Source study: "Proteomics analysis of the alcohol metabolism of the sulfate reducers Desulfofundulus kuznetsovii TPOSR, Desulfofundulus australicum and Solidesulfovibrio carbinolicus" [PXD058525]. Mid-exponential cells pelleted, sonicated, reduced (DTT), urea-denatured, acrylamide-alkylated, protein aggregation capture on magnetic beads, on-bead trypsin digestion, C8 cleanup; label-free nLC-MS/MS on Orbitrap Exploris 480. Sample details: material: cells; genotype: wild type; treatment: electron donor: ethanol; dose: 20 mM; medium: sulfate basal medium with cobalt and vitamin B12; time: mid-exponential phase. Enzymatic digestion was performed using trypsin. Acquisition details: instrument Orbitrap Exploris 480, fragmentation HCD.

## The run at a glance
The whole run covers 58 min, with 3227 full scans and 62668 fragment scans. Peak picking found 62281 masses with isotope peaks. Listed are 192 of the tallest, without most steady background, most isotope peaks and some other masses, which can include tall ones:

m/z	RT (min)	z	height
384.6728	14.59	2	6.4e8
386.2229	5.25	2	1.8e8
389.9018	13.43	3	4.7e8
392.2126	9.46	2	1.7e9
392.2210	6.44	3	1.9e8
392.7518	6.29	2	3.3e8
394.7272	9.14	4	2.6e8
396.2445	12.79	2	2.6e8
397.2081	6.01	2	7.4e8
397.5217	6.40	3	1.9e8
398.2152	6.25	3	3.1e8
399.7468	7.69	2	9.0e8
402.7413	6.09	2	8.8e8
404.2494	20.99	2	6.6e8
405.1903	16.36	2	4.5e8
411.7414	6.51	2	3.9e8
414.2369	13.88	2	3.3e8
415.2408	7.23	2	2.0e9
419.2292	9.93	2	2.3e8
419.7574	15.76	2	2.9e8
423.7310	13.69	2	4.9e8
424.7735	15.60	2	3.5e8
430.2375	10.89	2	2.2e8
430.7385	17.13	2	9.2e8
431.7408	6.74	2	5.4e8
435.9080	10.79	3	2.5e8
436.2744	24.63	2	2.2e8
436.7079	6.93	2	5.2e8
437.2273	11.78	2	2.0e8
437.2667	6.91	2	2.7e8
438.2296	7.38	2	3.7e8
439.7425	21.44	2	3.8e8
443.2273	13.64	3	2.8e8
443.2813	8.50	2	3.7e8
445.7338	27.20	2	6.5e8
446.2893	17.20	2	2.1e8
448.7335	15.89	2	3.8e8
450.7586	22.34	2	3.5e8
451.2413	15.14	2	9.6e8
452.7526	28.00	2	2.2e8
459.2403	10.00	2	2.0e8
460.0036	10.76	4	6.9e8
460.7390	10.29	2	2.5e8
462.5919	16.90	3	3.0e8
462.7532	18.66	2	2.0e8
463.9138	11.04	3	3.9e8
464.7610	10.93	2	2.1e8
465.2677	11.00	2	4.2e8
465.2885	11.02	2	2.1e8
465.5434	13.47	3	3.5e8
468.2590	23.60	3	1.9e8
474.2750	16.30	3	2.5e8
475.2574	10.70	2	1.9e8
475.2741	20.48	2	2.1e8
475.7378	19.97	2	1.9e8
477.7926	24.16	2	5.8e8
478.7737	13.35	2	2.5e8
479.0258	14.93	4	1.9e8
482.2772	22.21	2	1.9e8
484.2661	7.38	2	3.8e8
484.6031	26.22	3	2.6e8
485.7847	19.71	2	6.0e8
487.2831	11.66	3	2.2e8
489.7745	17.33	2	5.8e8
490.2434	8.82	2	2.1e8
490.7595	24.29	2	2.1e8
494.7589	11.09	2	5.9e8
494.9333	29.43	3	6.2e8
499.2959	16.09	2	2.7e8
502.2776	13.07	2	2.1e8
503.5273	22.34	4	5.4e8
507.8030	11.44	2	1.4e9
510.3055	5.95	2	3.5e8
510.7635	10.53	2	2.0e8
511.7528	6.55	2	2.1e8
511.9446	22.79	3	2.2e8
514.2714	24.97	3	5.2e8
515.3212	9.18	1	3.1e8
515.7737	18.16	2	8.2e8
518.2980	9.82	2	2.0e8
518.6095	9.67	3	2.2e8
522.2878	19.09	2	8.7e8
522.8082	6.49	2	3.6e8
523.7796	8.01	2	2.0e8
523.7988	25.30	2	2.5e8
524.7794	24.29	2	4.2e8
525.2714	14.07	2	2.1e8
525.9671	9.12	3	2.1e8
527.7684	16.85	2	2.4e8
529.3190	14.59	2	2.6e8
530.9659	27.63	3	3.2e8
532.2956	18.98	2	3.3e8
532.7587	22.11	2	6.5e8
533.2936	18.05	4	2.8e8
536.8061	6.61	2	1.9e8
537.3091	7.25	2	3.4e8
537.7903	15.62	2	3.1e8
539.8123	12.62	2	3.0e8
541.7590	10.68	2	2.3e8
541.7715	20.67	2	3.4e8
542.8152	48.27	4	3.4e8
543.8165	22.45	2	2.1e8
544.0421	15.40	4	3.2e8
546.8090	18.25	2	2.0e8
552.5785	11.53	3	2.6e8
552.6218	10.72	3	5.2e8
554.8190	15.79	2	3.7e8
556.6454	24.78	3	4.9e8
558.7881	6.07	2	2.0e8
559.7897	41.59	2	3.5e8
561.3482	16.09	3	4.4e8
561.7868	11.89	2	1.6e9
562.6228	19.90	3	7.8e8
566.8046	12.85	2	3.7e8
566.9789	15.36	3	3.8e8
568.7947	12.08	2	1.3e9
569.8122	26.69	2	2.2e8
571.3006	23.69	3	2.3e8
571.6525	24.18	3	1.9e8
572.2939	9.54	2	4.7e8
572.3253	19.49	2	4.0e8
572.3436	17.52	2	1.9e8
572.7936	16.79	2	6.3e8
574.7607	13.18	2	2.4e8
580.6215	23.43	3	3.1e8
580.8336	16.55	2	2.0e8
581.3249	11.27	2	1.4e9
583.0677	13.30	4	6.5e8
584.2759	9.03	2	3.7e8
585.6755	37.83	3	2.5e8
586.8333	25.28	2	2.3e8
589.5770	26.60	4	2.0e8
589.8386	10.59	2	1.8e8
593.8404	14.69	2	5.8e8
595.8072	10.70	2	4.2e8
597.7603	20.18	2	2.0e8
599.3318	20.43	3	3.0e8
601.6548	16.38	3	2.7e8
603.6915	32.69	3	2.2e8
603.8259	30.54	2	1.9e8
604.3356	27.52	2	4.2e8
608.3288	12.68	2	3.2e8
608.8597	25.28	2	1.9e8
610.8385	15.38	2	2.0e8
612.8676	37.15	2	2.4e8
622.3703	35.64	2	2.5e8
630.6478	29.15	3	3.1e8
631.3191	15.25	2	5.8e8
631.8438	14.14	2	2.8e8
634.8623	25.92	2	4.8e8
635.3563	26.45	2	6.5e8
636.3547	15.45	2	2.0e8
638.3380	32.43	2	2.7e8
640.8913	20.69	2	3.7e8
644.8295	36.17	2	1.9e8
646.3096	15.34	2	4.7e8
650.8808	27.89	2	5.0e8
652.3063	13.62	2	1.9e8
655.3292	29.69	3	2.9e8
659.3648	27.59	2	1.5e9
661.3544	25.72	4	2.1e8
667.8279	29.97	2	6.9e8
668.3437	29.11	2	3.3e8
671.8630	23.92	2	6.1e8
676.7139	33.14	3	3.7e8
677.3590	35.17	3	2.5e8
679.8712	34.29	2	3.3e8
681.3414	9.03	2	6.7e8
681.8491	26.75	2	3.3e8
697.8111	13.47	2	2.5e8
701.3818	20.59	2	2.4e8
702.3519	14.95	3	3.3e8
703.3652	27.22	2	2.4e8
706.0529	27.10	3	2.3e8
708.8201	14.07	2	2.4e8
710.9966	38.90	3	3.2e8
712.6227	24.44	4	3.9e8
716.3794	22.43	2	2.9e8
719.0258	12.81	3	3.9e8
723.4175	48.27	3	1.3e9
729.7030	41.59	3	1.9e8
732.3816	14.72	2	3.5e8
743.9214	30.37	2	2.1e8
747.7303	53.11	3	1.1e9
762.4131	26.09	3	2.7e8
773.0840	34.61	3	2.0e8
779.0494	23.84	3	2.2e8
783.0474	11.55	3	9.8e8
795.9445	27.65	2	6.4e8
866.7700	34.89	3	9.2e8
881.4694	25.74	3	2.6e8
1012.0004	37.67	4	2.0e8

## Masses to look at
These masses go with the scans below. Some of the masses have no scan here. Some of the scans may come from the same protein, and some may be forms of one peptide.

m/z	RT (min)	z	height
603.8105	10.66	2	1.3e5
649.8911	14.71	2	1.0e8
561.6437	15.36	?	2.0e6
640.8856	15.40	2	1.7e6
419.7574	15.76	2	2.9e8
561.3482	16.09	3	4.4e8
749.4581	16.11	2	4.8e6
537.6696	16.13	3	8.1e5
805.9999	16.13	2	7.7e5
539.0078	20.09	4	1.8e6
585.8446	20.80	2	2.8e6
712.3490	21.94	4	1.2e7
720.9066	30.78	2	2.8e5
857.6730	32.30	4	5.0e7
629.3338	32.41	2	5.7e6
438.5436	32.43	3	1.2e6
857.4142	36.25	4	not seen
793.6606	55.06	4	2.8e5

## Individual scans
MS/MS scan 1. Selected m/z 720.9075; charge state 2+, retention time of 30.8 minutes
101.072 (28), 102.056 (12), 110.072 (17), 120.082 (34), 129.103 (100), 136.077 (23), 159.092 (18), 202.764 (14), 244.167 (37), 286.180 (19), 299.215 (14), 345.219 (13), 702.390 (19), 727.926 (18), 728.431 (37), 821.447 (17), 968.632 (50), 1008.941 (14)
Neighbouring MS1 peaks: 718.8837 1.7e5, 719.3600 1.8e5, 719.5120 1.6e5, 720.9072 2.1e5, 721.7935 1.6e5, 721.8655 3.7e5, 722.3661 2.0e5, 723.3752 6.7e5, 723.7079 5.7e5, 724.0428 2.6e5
Top candidate: KSGMQPGEIRLPK - about even
Assigned peaks: [(101.072, "imm Q"), (102.056, "imm E"), (129.103, "y1-H2O"), (244.167, "y2")]

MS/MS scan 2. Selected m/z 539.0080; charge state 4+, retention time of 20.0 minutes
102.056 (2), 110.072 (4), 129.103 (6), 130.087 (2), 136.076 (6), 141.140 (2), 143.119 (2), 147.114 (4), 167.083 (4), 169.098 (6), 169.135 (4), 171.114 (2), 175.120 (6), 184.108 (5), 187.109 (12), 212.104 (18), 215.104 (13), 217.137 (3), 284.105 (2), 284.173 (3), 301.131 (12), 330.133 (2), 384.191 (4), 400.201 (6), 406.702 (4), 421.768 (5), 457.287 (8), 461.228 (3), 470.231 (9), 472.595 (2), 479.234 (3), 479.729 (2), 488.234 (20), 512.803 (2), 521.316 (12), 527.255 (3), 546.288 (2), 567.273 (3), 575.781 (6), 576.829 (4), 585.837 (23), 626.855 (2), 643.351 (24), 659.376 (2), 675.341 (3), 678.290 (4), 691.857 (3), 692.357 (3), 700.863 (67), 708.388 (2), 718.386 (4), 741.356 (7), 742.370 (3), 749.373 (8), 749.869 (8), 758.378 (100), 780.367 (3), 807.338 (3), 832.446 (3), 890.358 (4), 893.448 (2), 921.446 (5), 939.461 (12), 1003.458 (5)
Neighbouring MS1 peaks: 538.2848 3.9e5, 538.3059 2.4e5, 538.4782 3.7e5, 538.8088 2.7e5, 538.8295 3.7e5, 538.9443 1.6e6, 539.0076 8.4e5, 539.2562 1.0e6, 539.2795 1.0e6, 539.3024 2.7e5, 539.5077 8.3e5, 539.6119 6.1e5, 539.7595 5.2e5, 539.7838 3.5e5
Top candidate: YHVYDET(-h2o)IPNPTDENVHK - highly likely
Assigned peaks: [(102.056, "imm E"), (110.072, "imm H"), (129.103, "y1-H2O"), (130.087, "y1-NH3"), (136.076, "imm Y"), (147.114, "y1"), (284.173, "y2"), (301.131, "b2"), (384.191, "y10(3+)"), (400.201, "b3"), (461.228, "y8-H2O(2+)"), (470.231, "y8(2+)"), (527.255, "y9(2+)"), (567.273, "y10-NH3(2+)"), (575.781, "y10(2+)"), (678.290, "b5"), (741.356, "y6"), (807.338, "b6"), (921.446, "y8-H2O"), (939.461, "y8"), (1003.458, "b8")]

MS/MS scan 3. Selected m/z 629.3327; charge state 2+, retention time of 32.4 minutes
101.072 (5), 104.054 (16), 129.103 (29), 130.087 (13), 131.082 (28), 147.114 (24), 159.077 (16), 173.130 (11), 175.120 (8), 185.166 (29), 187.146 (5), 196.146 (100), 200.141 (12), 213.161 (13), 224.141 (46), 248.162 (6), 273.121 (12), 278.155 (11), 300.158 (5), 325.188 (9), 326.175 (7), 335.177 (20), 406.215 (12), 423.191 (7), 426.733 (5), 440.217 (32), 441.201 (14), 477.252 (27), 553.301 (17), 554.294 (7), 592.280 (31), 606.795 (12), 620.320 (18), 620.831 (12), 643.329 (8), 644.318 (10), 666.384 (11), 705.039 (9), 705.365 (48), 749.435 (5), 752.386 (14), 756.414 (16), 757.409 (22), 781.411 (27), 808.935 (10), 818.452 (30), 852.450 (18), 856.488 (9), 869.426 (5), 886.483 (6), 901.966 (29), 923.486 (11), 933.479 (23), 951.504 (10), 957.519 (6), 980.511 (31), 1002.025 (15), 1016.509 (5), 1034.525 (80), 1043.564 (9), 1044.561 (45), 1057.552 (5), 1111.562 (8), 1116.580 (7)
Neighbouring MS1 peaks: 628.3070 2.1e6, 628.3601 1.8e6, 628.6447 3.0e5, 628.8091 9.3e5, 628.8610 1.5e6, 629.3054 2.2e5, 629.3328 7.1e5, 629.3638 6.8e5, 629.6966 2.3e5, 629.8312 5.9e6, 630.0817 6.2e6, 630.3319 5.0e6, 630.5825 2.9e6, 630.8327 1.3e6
Top candidate: none found

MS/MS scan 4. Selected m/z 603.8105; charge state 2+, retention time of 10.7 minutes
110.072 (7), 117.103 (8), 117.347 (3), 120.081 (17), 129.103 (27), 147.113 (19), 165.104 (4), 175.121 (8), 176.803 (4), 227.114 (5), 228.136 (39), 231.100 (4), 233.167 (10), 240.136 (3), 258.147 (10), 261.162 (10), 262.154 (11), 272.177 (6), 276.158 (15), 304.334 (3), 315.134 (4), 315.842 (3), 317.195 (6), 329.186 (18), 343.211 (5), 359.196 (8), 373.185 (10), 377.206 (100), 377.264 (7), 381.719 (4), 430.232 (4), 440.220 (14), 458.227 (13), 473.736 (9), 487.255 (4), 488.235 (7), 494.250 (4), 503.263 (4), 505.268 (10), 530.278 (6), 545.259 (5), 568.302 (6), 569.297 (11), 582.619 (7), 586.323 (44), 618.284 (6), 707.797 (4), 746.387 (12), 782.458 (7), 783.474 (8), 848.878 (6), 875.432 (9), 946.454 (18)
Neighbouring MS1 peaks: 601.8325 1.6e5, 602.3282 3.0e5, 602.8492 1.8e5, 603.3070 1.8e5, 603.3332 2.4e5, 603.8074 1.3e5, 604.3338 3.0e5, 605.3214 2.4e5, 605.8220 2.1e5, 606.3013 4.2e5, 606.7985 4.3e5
Top candidate: FLAEKDADAAR - almost certain
Assigned peaks: [(120.081, "imm F"), (175.121, "y1"), (233.167, "a2"), (261.162, "b2"), (317.195, "y3"), (473.736, "y9(2+)"), (503.263, "y5"), (530.278, "y10(2+)"), (618.284, "y6"), (746.387, "y7"), (875.432, "y8"), (946.454, "y9")]

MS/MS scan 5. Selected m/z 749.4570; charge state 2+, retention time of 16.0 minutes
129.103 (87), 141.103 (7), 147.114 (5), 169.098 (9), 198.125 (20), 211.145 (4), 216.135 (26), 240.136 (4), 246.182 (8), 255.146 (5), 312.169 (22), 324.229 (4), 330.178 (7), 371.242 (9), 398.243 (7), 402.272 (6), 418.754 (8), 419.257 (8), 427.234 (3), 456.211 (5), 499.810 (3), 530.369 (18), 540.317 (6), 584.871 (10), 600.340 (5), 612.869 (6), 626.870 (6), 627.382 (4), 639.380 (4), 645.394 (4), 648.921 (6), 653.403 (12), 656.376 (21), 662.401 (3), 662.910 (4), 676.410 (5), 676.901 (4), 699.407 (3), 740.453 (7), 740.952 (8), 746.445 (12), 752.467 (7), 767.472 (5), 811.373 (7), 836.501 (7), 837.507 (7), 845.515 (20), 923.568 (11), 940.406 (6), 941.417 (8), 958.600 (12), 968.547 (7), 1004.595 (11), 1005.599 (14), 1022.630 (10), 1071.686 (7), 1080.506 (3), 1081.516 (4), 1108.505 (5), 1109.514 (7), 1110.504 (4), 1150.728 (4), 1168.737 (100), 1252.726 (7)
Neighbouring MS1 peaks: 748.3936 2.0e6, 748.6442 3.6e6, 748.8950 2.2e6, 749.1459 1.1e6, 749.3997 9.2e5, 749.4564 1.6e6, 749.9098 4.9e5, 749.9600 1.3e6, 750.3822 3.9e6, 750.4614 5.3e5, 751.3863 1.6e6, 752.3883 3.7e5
Top candidate: GGSKPLIVTDKGVVK - almost certain
Assigned peaks: [(129.103, "y1-H2O"), (147.114, "y1"), (198.125, "int(SK-H2O)"), (211.145, "int(PL)"), (216.135, "int(SK)"), (246.182, "y2"), (312.169, "b4-H2O"), (324.229, "int(PLI)"), (330.178, "b4"), (402.272, "y4"), (418.754, "b9-NH3(2+)"), (419.257, "b9-NH3(2+) 13C"), (427.234, "b5"), (530.369, "y5"), (540.317, "b6"), (584.871, "y11(2+)"), (626.870, "b13(2+)"), (627.382, "y6-H2O"), (645.394, "y6"), (648.921, "y12(2+)"), (653.403, "b7"), (676.410, "b14(2+)"), (740.453, "precursor-H2O(2+)"), (740.952, "precursor-NH3(2+)"), (746.445, "y7"), (752.467, "b8"), (836.501, "b9-NH3"), (845.515, "y8"), (958.600, "y9"), (968.547, "b10"), (1071.686, "y10"), (1150.728, "y11-H2O"), (1168.737, "y11"), (1252.726, "b13")]

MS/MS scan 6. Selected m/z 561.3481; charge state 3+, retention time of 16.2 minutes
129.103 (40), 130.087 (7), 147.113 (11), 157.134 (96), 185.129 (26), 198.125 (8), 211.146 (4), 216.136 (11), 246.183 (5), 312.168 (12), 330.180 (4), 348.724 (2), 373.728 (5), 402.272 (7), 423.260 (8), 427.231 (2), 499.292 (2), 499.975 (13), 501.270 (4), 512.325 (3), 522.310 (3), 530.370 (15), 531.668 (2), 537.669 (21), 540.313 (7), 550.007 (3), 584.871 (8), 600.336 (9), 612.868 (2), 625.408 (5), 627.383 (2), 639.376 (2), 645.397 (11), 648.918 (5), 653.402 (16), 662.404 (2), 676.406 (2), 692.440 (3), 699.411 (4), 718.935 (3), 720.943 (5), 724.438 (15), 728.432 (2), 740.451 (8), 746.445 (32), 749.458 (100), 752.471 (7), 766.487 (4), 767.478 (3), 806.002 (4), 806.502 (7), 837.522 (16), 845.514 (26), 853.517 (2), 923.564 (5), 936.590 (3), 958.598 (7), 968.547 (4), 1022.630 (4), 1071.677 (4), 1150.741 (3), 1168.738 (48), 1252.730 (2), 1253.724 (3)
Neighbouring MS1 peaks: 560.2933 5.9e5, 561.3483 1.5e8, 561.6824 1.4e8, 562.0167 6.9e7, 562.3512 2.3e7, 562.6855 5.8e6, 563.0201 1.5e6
Compared with scan 5, the neutral mass is about 184.12 Da heavier. The two peak together, so the shorter may have broken off the longer in the ion source. The peaks in common include that scan's y6, y7, y8, y9, y10, y11, y11(2+) and y12(2+). Shifted by that mass, divided by the ion's charge: scan 5's b6 to 724.438 (b8 here), b7 to 837.522 (b9 here), b8 to 936.590 (b10 here), b13(2+) to 718.935 (b15(2+) here).
Top candidate: ALGGSKPLIVTDKGVVK - almost certain
Assigned peaks: [(129.103, "y1-H2O"), (130.087, "y1-NH3"), (147.113, "y1"), (157.134, "a2"), (185.129, "b2"), (198.125, "int(SK-H2O)"), (211.146, "int(PL)"), (216.136, "int(SK)"), (246.183, "y2"), (330.180, "int(GGSK)"), (373.728, "y7(2+)"), (402.272, "y4"), (423.260, "y8(2+)"), (499.975, "y15(3+)"), (530.370, "y5"), (537.669, "y16(3+)"), (584.871, "y11(2+)"), (627.383, "y6-H2O"), (639.376, "int(PLIVTD)"), (645.397, "y6"), (648.918, "y12(2+)"), (692.440, "y13(2+)"), (718.935, "b15(2+)"), (720.943, "y14(2+)"), (724.438, "b8"), (728.432, "y7-H2O"), (740.451, "y15-H2O(2+)"), (746.445, "y7"), (749.458, "y15(2+)"), (806.002, "y16(2+)"), (806.502, "y16(2+) 13C"), (837.522, "b9"), (845.514, "y8"), (936.590, "b10"), (958.598, "y9"), (1071.677, "y10"), (1168.738, "y11")]

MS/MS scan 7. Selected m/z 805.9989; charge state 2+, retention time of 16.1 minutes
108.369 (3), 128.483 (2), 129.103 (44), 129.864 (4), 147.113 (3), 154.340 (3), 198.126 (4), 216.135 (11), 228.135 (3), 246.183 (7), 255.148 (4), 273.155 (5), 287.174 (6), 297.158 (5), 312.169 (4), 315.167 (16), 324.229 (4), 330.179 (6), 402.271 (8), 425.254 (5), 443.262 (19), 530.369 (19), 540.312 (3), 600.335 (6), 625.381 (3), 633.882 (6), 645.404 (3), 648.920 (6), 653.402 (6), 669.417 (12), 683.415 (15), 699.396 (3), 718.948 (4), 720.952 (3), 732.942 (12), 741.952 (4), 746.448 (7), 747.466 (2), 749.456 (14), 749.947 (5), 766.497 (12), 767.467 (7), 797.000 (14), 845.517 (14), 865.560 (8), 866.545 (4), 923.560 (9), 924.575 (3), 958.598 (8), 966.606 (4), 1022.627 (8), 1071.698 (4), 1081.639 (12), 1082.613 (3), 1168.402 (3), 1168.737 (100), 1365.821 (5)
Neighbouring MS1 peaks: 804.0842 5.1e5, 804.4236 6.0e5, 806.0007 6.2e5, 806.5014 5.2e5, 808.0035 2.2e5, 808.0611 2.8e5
Compared with scan 6, this peptide measures about 71.04 Da lighter. The peaks in common include scan 6's y7, y8, y9, y10, y11, y12(2+), y14(2+) and y15(2+). Shifted by that mass, divided by the ion's charge: that scan's b8 to 653.402 (b7 here), b9 to 766.497 (b8 here), b10 to 865.560 (b9 here), b15(2+) to 683.415 (b14(2+) here).
Top candidate: LGGSKPLIVTDKGVVK - almost certain
Assigned peaks: [(129.103, "y1-H2O"), (147.113, "y1"), (198.126, "int(SK-H2O)"), (216.135, "int(SK)"), (228.135, "b3"), (246.183, "y2"), (255.148, "int(GSK-H2O)"), (273.155, "int(GSK)"), (287.174, "a4"), (297.158, "b4-H2O"), (315.167, "b4"), (324.229, "int(PLI)"), (330.179, "int(GGSK)"), (402.271, "y4"), (425.254, "b5-H2O"), (443.262, "b5"), (530.369, "y5"), (540.312, "b6"), (633.882, "b13(2+)"), (645.404, "y6"), (648.920, "y12(2+)"), (653.402, "b7"), (683.415, "b14(2+)"), (720.952, "y14(2+)"), (732.942, "b15(2+)"), (746.448, "y7"), (749.456, "y15(2+)"), (766.497, "b8"), (797.000, "precursor-H2O(2+)"), (845.517, "y8"), (865.560, "b9"), (958.598, "y9"), (966.606, "b10"), (1071.698, "y10"), (1081.639, "b11"), (1168.737, "y11"), (1365.821, "b14")]

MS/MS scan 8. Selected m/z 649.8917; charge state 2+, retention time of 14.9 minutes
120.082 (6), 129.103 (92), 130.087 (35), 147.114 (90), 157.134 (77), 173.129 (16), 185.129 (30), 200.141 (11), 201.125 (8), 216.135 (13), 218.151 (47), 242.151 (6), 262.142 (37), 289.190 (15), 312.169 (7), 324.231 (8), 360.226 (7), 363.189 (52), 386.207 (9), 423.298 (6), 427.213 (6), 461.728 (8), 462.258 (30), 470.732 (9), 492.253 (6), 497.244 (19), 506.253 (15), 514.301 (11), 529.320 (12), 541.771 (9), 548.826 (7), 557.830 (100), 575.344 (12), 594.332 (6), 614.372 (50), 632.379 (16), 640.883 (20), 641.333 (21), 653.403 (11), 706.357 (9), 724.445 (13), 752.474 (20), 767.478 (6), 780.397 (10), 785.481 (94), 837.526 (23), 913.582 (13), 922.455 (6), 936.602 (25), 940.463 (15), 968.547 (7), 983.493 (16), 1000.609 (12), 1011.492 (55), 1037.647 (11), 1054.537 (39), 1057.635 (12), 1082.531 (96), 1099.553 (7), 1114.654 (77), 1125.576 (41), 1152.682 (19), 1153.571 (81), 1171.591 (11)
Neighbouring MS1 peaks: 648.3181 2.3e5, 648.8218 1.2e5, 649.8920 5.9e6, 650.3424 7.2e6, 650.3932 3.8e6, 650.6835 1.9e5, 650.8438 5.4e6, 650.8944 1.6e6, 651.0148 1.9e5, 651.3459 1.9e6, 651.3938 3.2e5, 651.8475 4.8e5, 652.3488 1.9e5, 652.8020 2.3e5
Relative to scan 6, the neutral mass is about 383.25 Da lighter. Recurring here: that scan's b2, b8, b9, b10 and y1. Shifted by that mass: that scan's y6 to 262.142 (y2 here), y7 to 363.189 (y3 here), y8 to 462.258 (y4 here), y9 to 575.344 (y5 here), y11 to 785.481 (y7 here).
Top candidate: ALGGSKPLIVTDK - almost certain
Assigned peaks: [(129.103, "y1-H2O"), (130.087, "y1-NH3"), (147.114, "y1"), (157.134, "a2"), (185.129, "b2"), (216.135, "int(SK)"), (242.151, "b3"), (262.142, "y2"), (324.231, "int(PLI)"), (363.189, "y3"), (386.207, "b5"), (423.298, "int(PLIV)"), (462.258, "y4"), (514.301, "b6"), (529.320, "y10(2+)"), (548.826, "y11-H2O(2+)"), (557.830, "y11(2+)"), (575.344, "y5"), (594.332, "b7-NH3"), (614.372, "y12(2+)"), (640.883, "precursor-H2O(2+)"), (724.445, "b8"), (767.478, "y7-H2O"), (785.481, "y7"), (837.526, "b9"), (913.582, "y8"), (936.602, "b10"), (1000.609, "y9"), (1037.647, "b11"), (1057.635, "y10"), (1114.654, "y11"), (1152.682, "b12")]
Probably mixed in: SIYRGEFSAAAK, 2+, precursor 650.34. Ions: b2 201.125, y2 218.151, y3 289.190, y4 360.226, b6 706.357, y8 780.397, b8 940.463, b9 1011.492, b10 1082.531, y10 1099.553, b11 1153.571

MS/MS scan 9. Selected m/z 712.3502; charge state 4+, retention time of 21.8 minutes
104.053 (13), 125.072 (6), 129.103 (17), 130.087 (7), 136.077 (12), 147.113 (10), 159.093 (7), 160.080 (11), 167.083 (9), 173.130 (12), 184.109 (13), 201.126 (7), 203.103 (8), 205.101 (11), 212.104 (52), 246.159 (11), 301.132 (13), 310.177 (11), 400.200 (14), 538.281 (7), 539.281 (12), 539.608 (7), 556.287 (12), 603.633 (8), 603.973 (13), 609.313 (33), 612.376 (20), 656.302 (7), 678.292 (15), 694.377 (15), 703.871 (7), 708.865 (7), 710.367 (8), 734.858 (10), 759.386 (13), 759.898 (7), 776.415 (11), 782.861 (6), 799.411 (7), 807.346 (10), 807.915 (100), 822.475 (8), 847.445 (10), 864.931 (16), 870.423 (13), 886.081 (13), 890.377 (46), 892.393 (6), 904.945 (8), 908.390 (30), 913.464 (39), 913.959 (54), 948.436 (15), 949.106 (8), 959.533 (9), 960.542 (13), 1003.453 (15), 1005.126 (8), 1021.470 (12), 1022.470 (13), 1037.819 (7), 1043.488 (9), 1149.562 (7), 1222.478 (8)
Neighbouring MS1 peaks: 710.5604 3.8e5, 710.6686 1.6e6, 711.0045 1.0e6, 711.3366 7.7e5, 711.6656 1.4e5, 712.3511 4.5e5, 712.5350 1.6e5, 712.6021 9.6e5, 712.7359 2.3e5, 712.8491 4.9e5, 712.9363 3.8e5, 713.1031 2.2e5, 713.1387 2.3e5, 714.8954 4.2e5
Against scan 2, this peptide measures about 693.37 Da heavier. The peaks in common include scan 2's b2, b3, b5, b6 and y1.
Top candidate: YHVYDETIPNPTDENVHKGVEVYK - almost certain
Assigned peaks: [(129.103, "y1-H2O"), (130.087, "y1-NH3"), (136.077, "imm Y"), (147.113, "y1"), (184.109, "int(PN-CO)"), (212.104, "int(PN)"), (301.132, "b2"), (310.177, "y2"), (400.200, "b3"), (609.313, "y16(3+)"), (656.302, "b11-H2O(2+)"), (678.292, "b5"), (694.377, "y6"), (708.865, "y12(2+)"), (759.386, "y13(2+)"), (799.411, "y14-NH3(2+)"), (807.346, "b6"), (807.915, "y14(2+)"), (822.475, "y7"), (864.931, "y15(2+)"), (890.377, "b7-H2O"), (904.945, "y16-NH3(2+)"), (908.390, "b7"), (913.464, "y16(2+)"), (913.959, "y16(2+) 13C"), (959.533, "y8"), (1003.453, "b8-H2O"), (1021.470, "b8"), (1022.470, "b8 13C")]

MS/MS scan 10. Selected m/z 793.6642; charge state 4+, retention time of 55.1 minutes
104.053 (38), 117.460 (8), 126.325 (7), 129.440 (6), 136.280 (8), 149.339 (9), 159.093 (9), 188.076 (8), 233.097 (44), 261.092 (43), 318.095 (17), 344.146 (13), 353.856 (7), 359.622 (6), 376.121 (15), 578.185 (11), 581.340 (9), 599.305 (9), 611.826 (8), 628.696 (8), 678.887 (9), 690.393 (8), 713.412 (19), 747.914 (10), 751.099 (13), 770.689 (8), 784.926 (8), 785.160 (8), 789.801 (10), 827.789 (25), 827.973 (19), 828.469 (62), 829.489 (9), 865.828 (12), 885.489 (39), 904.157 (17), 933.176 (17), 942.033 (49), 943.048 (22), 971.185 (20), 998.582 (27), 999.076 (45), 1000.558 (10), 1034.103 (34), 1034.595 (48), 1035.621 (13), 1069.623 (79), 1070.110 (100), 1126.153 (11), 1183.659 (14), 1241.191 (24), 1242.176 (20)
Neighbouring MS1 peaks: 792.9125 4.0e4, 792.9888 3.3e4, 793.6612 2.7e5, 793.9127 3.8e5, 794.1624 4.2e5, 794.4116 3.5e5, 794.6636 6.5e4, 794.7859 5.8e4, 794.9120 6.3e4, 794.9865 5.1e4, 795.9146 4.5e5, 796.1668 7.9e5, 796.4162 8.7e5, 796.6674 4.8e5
Top candidate: MEDSDIDDIAALLDGLKLGAALGWEEVRR - highly likely
Assigned peaks: [(104.053, "imm M"), (159.093, "imm W"), (233.097, "a2"), (261.092, "b2"), (318.095, "int(DSD)"), (344.146, "int(DID)"), (376.121, "b3"), (578.185, "b5"), (678.887, "y12(2+)"), (713.412, "y20(3+)"), (751.099, "y21(3+)"), (827.789, "y23(3+)"), (827.973, "y15(2+)"), (885.489, "y16(2+)"), (942.033, "y17(2+)"), (971.185, "y27(3+)"), (998.582, "y18(2+)"), (999.076, "y18(2+) 13C"), (1034.103, "y19(2+)"), (1069.623, "y20(2+)"), (1126.153, "y21(2+)"), (1183.659, "y22(2+)"), (1241.191, "y23(2+)")]

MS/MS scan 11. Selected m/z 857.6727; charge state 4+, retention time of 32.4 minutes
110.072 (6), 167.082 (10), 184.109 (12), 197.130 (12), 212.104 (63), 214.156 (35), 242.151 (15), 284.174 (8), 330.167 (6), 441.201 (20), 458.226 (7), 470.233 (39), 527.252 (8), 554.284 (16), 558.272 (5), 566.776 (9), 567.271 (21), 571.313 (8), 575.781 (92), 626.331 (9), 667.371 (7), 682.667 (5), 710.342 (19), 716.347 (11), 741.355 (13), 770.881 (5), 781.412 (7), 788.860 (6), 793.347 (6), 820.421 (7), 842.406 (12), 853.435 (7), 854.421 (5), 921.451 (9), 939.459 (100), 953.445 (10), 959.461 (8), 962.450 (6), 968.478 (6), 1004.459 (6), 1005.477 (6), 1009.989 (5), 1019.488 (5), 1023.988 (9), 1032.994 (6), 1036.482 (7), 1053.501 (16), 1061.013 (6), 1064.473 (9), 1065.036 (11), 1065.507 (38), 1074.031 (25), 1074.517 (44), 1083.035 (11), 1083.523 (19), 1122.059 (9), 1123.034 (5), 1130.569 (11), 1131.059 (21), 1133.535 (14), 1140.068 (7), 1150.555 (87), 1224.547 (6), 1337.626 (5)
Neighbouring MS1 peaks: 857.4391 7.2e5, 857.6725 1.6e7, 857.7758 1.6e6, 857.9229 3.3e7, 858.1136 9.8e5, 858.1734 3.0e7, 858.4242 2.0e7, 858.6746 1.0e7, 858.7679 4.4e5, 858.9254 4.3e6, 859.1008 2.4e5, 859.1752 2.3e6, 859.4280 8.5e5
Against scan 2, the neutral mass is about 1274.66 Da heavier. The peaks in common include scan 2's y2, y6, y8, y8(2+), y9(2+) and y10(2+).
Top candidate: QITDLLDAAGMKYHVYDETIPNPTDENVHK - highly likely
Assigned peaks: [(110.072, "imm H"), (184.109, "int(PN-CO)"), (212.104, "int(PN)"), (214.156, "a2"), (242.151, "b2"), (284.174, "y2"), (330.167, "int(ITD)"), (441.201, "b4-NH3"), (458.226, "b4"), (470.233, "y8(2+)"), (527.252, "y9(2+)"), (554.284, "b5-NH3"), (566.776, "y10-H2O(2+)"), (567.271, "y10-NH3(2+)"), (571.313, "b5"), (575.781, "y10(2+)"), (626.331, "y5"), (667.371, "b6-NH3"), (741.355, "y6"), (770.881, "b14-NH3(2+)"), (781.412, "b7-H2O"), (820.421, "b15-NH3(2+)"), (842.406, "y7"), (853.435, "b8-NH3"), (921.451, "y8-H2O"), (939.459, "y8"), (959.461, "b17-NH3(2+)"), (1023.988, "b18-NH3(2+)"), (1036.482, "y9-NH3"), (1053.501, "y9"), (1074.517, "b19-NH3(2+)"), (1131.059, "b20-NH3(2+)"), (1133.535, "y10-NH3"), (1150.555, "y10")]

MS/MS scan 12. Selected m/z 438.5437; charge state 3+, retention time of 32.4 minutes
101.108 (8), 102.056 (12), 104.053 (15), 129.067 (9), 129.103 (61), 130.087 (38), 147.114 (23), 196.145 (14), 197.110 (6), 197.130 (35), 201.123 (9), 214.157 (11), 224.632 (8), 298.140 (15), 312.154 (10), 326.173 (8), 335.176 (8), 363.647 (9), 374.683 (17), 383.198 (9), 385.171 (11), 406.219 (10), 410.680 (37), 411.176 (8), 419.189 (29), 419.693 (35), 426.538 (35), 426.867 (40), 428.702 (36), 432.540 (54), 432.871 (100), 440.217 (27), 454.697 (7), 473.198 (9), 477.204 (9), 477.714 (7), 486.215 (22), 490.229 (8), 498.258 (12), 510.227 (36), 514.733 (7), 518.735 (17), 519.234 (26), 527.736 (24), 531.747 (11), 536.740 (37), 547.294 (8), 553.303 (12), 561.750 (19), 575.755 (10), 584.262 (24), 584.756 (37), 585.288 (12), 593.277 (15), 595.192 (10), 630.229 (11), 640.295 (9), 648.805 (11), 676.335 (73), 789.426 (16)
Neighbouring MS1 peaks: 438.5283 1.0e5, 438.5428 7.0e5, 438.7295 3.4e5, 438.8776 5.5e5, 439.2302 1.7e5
Top candidate: QITDLLDAAGMK with a calcium ion in place of two protons (+37.947 Da) (unlocalised) - highly likely
Assigned peaks: [(101.108, "imm K"), (104.053, "imm M"), (129.067, "int(AG)"), (129.103, "y1-H2O"), (130.087, "y1-NH3"), (147.114, "y1"), (214.157, "a2"), (326.173, "b3-NH3"), (335.176, "y3"), (363.647, "y7-NH3(2+)"), (406.219, "y4"), (419.693, "y8-H2O(2+)"), (428.702, "y8(2+)"), (432.540, "precursor-H2O(3+)"), (432.871, "precursor-NH3(3+)"), (440.217, "b4-H2O"), (477.204, "y9-H2O(2+)"), (486.215, "y9(2+)"), (527.736, "y10-H2O(2+)"), (536.740, "y10(2+)"), (553.303, "b5-H2O"), (593.277, "y11(2+)"), (630.229, "y6")]

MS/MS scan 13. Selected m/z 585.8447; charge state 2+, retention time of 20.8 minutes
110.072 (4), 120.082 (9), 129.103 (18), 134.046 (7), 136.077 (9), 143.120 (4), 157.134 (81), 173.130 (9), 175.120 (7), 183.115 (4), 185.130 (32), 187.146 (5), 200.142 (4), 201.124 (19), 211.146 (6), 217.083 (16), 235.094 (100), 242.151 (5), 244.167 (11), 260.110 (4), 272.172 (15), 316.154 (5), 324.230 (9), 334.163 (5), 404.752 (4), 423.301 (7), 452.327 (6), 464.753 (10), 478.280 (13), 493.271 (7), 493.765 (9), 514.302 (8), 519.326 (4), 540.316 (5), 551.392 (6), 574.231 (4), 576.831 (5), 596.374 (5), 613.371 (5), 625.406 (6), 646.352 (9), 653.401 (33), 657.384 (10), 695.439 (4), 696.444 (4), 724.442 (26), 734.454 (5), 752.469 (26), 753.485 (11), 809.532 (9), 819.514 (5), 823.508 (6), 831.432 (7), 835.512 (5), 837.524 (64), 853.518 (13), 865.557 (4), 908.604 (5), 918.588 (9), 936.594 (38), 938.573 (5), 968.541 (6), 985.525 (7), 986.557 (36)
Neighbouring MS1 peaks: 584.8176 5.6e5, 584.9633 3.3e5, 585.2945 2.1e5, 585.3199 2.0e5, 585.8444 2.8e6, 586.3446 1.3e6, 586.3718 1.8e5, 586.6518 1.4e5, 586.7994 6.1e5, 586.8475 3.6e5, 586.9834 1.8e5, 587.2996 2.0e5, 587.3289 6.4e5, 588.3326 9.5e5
Compared with scan 8, this peptide measures about 128.09 Da lighter. The peaks in common include that scan's b2, b3, b6, b8, b9 and b10. Shifted by that mass: that scan's y2 to 134.046 (y1 here), y3 to 235.094 (y2 here), y4 to 334.163 (y3 here), y7 to 657.384 (y6 here), y11 to 986.557 (y10 here).
Top candidate: ALGGSKPLIVTD - almost certain
Assigned peaks: [(134.046, "y1"), (157.134, "a2"), (173.130, "int(VT-CO)"), (183.115, "int(VT-H2O)"), (185.130, "b2"), (201.124, "int(VT)"), (211.146, "int(PL)"), (217.083, "y2-H2O"), (235.094, "y2"), (242.151, "b3"), (316.154, "y3-H2O"), (324.230, "int(PLI)"), (334.163, "y3"), (423.301, "int(PLIV)"), (452.327, "int(KPLI)"), (514.302, "b6"), (519.326, "b11(2+)"), (657.384, "y6"), (696.444, "a8"), (724.442, "b8"), (809.532, "a9"), (819.514, "b9-H2O"), (837.524, "b9"), (908.604, "a10"), (918.588, "b10-H2O"), (936.594, "b10"), (968.541, "y10-H2O"), (986.557, "y10")]

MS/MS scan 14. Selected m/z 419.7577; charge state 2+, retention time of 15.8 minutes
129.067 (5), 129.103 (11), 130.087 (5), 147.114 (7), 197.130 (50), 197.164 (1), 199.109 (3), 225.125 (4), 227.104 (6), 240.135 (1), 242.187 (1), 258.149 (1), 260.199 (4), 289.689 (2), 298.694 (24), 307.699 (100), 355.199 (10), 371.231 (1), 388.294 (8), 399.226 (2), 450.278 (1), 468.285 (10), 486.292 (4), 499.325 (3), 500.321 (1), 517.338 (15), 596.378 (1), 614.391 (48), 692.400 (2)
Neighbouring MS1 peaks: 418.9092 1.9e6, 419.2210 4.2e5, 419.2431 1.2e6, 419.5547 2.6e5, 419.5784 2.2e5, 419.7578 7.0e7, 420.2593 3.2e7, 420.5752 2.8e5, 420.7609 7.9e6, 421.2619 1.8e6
Top candidate: (pyro)-QIPEKIK - almost certain
Assigned peaks: [(129.103, "y1-H2O"), (130.087, "y1-NH3"), (147.114, "y1"), (197.130, "a2"), (199.109, "int(PE-CO)"), (225.125, "b2"), (227.104, "int(PE)"), (240.135, "int(EK-H2O)"), (242.187, "y2-H2O"), (258.149, "int(EK)"), (260.199, "y2"), (298.694, "y5-H2O(2+)"), (307.699, "y5(2+)"), (355.199, "int(PEK)"), (371.231, "int(EKI)"), (388.294, "y3"), (468.285, "int(IPEK)"), (499.325, "y4-H2O"), (517.338, "y4"), (596.378, "y5-H2O"), (614.391, "y5"), (692.400, "b6")]

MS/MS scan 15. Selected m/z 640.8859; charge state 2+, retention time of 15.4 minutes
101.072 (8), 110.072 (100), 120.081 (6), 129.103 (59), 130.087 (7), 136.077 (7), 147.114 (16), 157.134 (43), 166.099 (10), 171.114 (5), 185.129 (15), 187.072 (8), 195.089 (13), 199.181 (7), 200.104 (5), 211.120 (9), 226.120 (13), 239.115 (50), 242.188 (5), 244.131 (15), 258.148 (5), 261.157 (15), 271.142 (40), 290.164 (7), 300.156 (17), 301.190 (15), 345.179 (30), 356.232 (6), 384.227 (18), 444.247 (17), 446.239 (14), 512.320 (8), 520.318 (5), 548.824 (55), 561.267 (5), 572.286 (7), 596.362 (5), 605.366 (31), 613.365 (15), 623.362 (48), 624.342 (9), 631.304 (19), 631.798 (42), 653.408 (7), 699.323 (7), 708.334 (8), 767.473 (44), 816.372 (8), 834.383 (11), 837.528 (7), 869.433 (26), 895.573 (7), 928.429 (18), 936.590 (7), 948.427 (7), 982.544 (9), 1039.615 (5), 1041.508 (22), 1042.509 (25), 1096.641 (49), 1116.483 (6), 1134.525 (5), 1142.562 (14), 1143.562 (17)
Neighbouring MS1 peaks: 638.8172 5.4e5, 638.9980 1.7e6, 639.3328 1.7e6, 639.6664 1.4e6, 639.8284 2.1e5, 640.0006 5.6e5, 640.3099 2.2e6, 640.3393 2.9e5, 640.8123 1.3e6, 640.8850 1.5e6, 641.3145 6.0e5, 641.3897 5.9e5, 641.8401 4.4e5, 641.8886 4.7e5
Relative to scan 8, this peptide measures about 18.01 Da lighter. Recurring here: scan 8's b2, b9, b10 and y1. Shifted by that mass: that scan's y2 to 244.131, y3 to 345.179, y4 to 444.247, y7 to 767.473, y8 to 895.573.
Top candidate: ALGGSKPLIVTD(-h2o)K - highly likely; or ALGGSKPLIVT(-h2o)DK - less likely
Assigned peaks for the first candidate: [(129.103, "y1-H2O"), (130.087, "y1-NH3"), (147.114, "y1"), (157.134, "a2"), (185.129, "b2"), (226.120, "y2-H2O"), (244.131, "y2"), (345.179, "y3"), (444.247, "y4"), (520.318, "y10(2+)"), (548.824, "y11(2+)"), (596.362, "y12-H2O(2+)"), (605.366, "y12(2+)"), (767.473, "y7"), (837.528, "b9"), (895.573, "y8"), (936.590, "b10"), (1039.615, "y10"), (1096.641, "y11")]

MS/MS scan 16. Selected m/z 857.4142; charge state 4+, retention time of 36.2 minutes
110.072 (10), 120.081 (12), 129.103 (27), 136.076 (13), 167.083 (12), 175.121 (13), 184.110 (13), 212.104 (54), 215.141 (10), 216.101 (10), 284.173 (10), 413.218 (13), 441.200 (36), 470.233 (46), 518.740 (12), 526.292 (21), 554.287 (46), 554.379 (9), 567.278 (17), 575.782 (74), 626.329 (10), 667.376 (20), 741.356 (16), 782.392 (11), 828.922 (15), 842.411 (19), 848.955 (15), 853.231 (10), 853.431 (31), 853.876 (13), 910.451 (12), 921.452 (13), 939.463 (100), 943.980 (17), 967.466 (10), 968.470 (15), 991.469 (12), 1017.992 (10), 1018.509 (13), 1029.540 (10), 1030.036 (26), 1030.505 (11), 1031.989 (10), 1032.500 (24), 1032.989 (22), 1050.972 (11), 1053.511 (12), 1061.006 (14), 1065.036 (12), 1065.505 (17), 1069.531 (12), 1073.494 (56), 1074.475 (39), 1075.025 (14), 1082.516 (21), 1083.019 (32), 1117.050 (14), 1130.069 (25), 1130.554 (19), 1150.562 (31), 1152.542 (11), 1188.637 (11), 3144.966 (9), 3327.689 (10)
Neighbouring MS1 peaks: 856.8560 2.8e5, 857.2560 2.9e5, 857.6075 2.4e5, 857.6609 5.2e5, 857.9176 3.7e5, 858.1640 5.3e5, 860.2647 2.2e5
Relative to scan 11, this peptide measures about 1.03 Da lighter. The peaks in common include that scan's y5, y6, y7, y8, y8(2+), y9, y10 and y10(2+).
Top candidate: (pyro)-QITDLLDAAGM(ox)KYHVYDETIPNPTDENVHK - almost certain
Assigned peaks: [(110.072, "imm H"), (129.103, "y1-H2O"), (136.076, "imm Y"), (184.110, "int(PN-CO)"), (212.104, "int(PN)"), (215.141, "int(IT)"), (284.173, "y2"), (441.200, "b4"), (470.233, "y8(2+)"), (518.740, "y9-NH3(2+)"), (526.292, "a5"), (554.287, "b5"), (567.278, "y10-NH3(2+)"), (575.782, "y10(2+)"), (626.329, "y5"), (667.376, "b6"), (741.356, "y6"), (782.392, "b7"), (842.411, "y7"), (853.431, "b8"), (921.452, "y8-H2O"), (939.463, "y8"), (967.466, "b17(2+)"), (1031.989, "b18(2+)"), (1032.500, "b18(2+) 13C"), (1053.511, "y9"), (1073.494, "b19-H2O(2+)"), (1082.516, "b19(2+)"), (1083.019, "b19(2+) 13C"), (1130.554, "b20-NH3(2+)"), (1150.562, "y10")]

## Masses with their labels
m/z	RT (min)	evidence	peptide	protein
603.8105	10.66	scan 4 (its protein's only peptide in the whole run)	FLAEKDADAAR	Plasmid stabilization protein (A0A4P6HQP0) (rests on one peptide)
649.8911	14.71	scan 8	ALGGSKPLIVTDK	L-threonine dehydrogenase (A0A4P6HFU0)
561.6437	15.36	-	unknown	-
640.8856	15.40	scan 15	ALGGSKPLIVTD(-h2o)K (site uncertain)	L-threonine dehydrogenase (A0A4P6HFU0)
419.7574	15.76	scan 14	(pyro)-QIPEKIK	L-threonine dehydrogenase (A0A4P6HFU0)
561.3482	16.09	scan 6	ALGGSKPLIVTDKGVVK	L-threonine dehydrogenase (A0A4P6HFU0)
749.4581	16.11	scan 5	GGSKPLIVTDKGVVK	L-threonine dehydrogenase (A0A4P6HFU0)
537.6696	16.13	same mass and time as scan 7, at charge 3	LGGSKPLIVTDKGVVK	L-threonine dehydrogenase (A0A4P6HFU0)
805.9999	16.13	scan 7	LGGSKPLIVTDKGVVK	L-threonine dehydrogenase (A0A4P6HFU0)
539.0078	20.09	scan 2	YHVYDET(-h2o)IPNPTDENVHK	L-threonine dehydrogenase (A0A4P6HFU0)
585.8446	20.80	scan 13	ALGGSKPLIVTD	L-threonine dehydrogenase (A0A4P6HFU0)
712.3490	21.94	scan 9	YHVYDETIPNPTDENVHKGVEVYK	L-threonine dehydrogenase (A0A4P6HFU0)
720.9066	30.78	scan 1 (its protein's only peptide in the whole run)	KSGMQPGEIRLPK (uncertain)	Sulfotransferase (A0A4P6HMY6), if the peptide is right (rests on one peptide)
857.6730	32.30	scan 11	QITDLLDAAGMKYHVYDETIPNPTDENVHK	L-threonine dehydrogenase (A0A4P6HFU0)
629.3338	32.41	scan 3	unknown	-
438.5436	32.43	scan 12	QITDLLDAAGMK, carrying a calcium ion in place of two protons (+37.947 Da) at an undetermined site	L-threonine dehydrogenase (A0A4P6HFU0)
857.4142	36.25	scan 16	(pyro)-QITDLLDAAGM(ox)KYHVYDETIPNPTDENVHK	L-threonine dehydrogenase (A0A4P6HFU0)
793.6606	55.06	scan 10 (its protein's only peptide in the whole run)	MEDSDIDDIAALLDGLKLGAALGWEEVRR	Cyclic nucleotide-binding domain-containing protein (A0A4P6HP24) (rests on one peptide)

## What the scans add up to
- Scans 2, 5, 6, 7, 8, 9, 11, 12, 13, 14, 15 and 16: 10 peptides of L-threonine dehydrogenase (C3Y92_00550, A0A4P6HFU0, Solidesulfovibrio carbinolicus). These scans cover residues 25-48 and 54-89 of its 393 residues.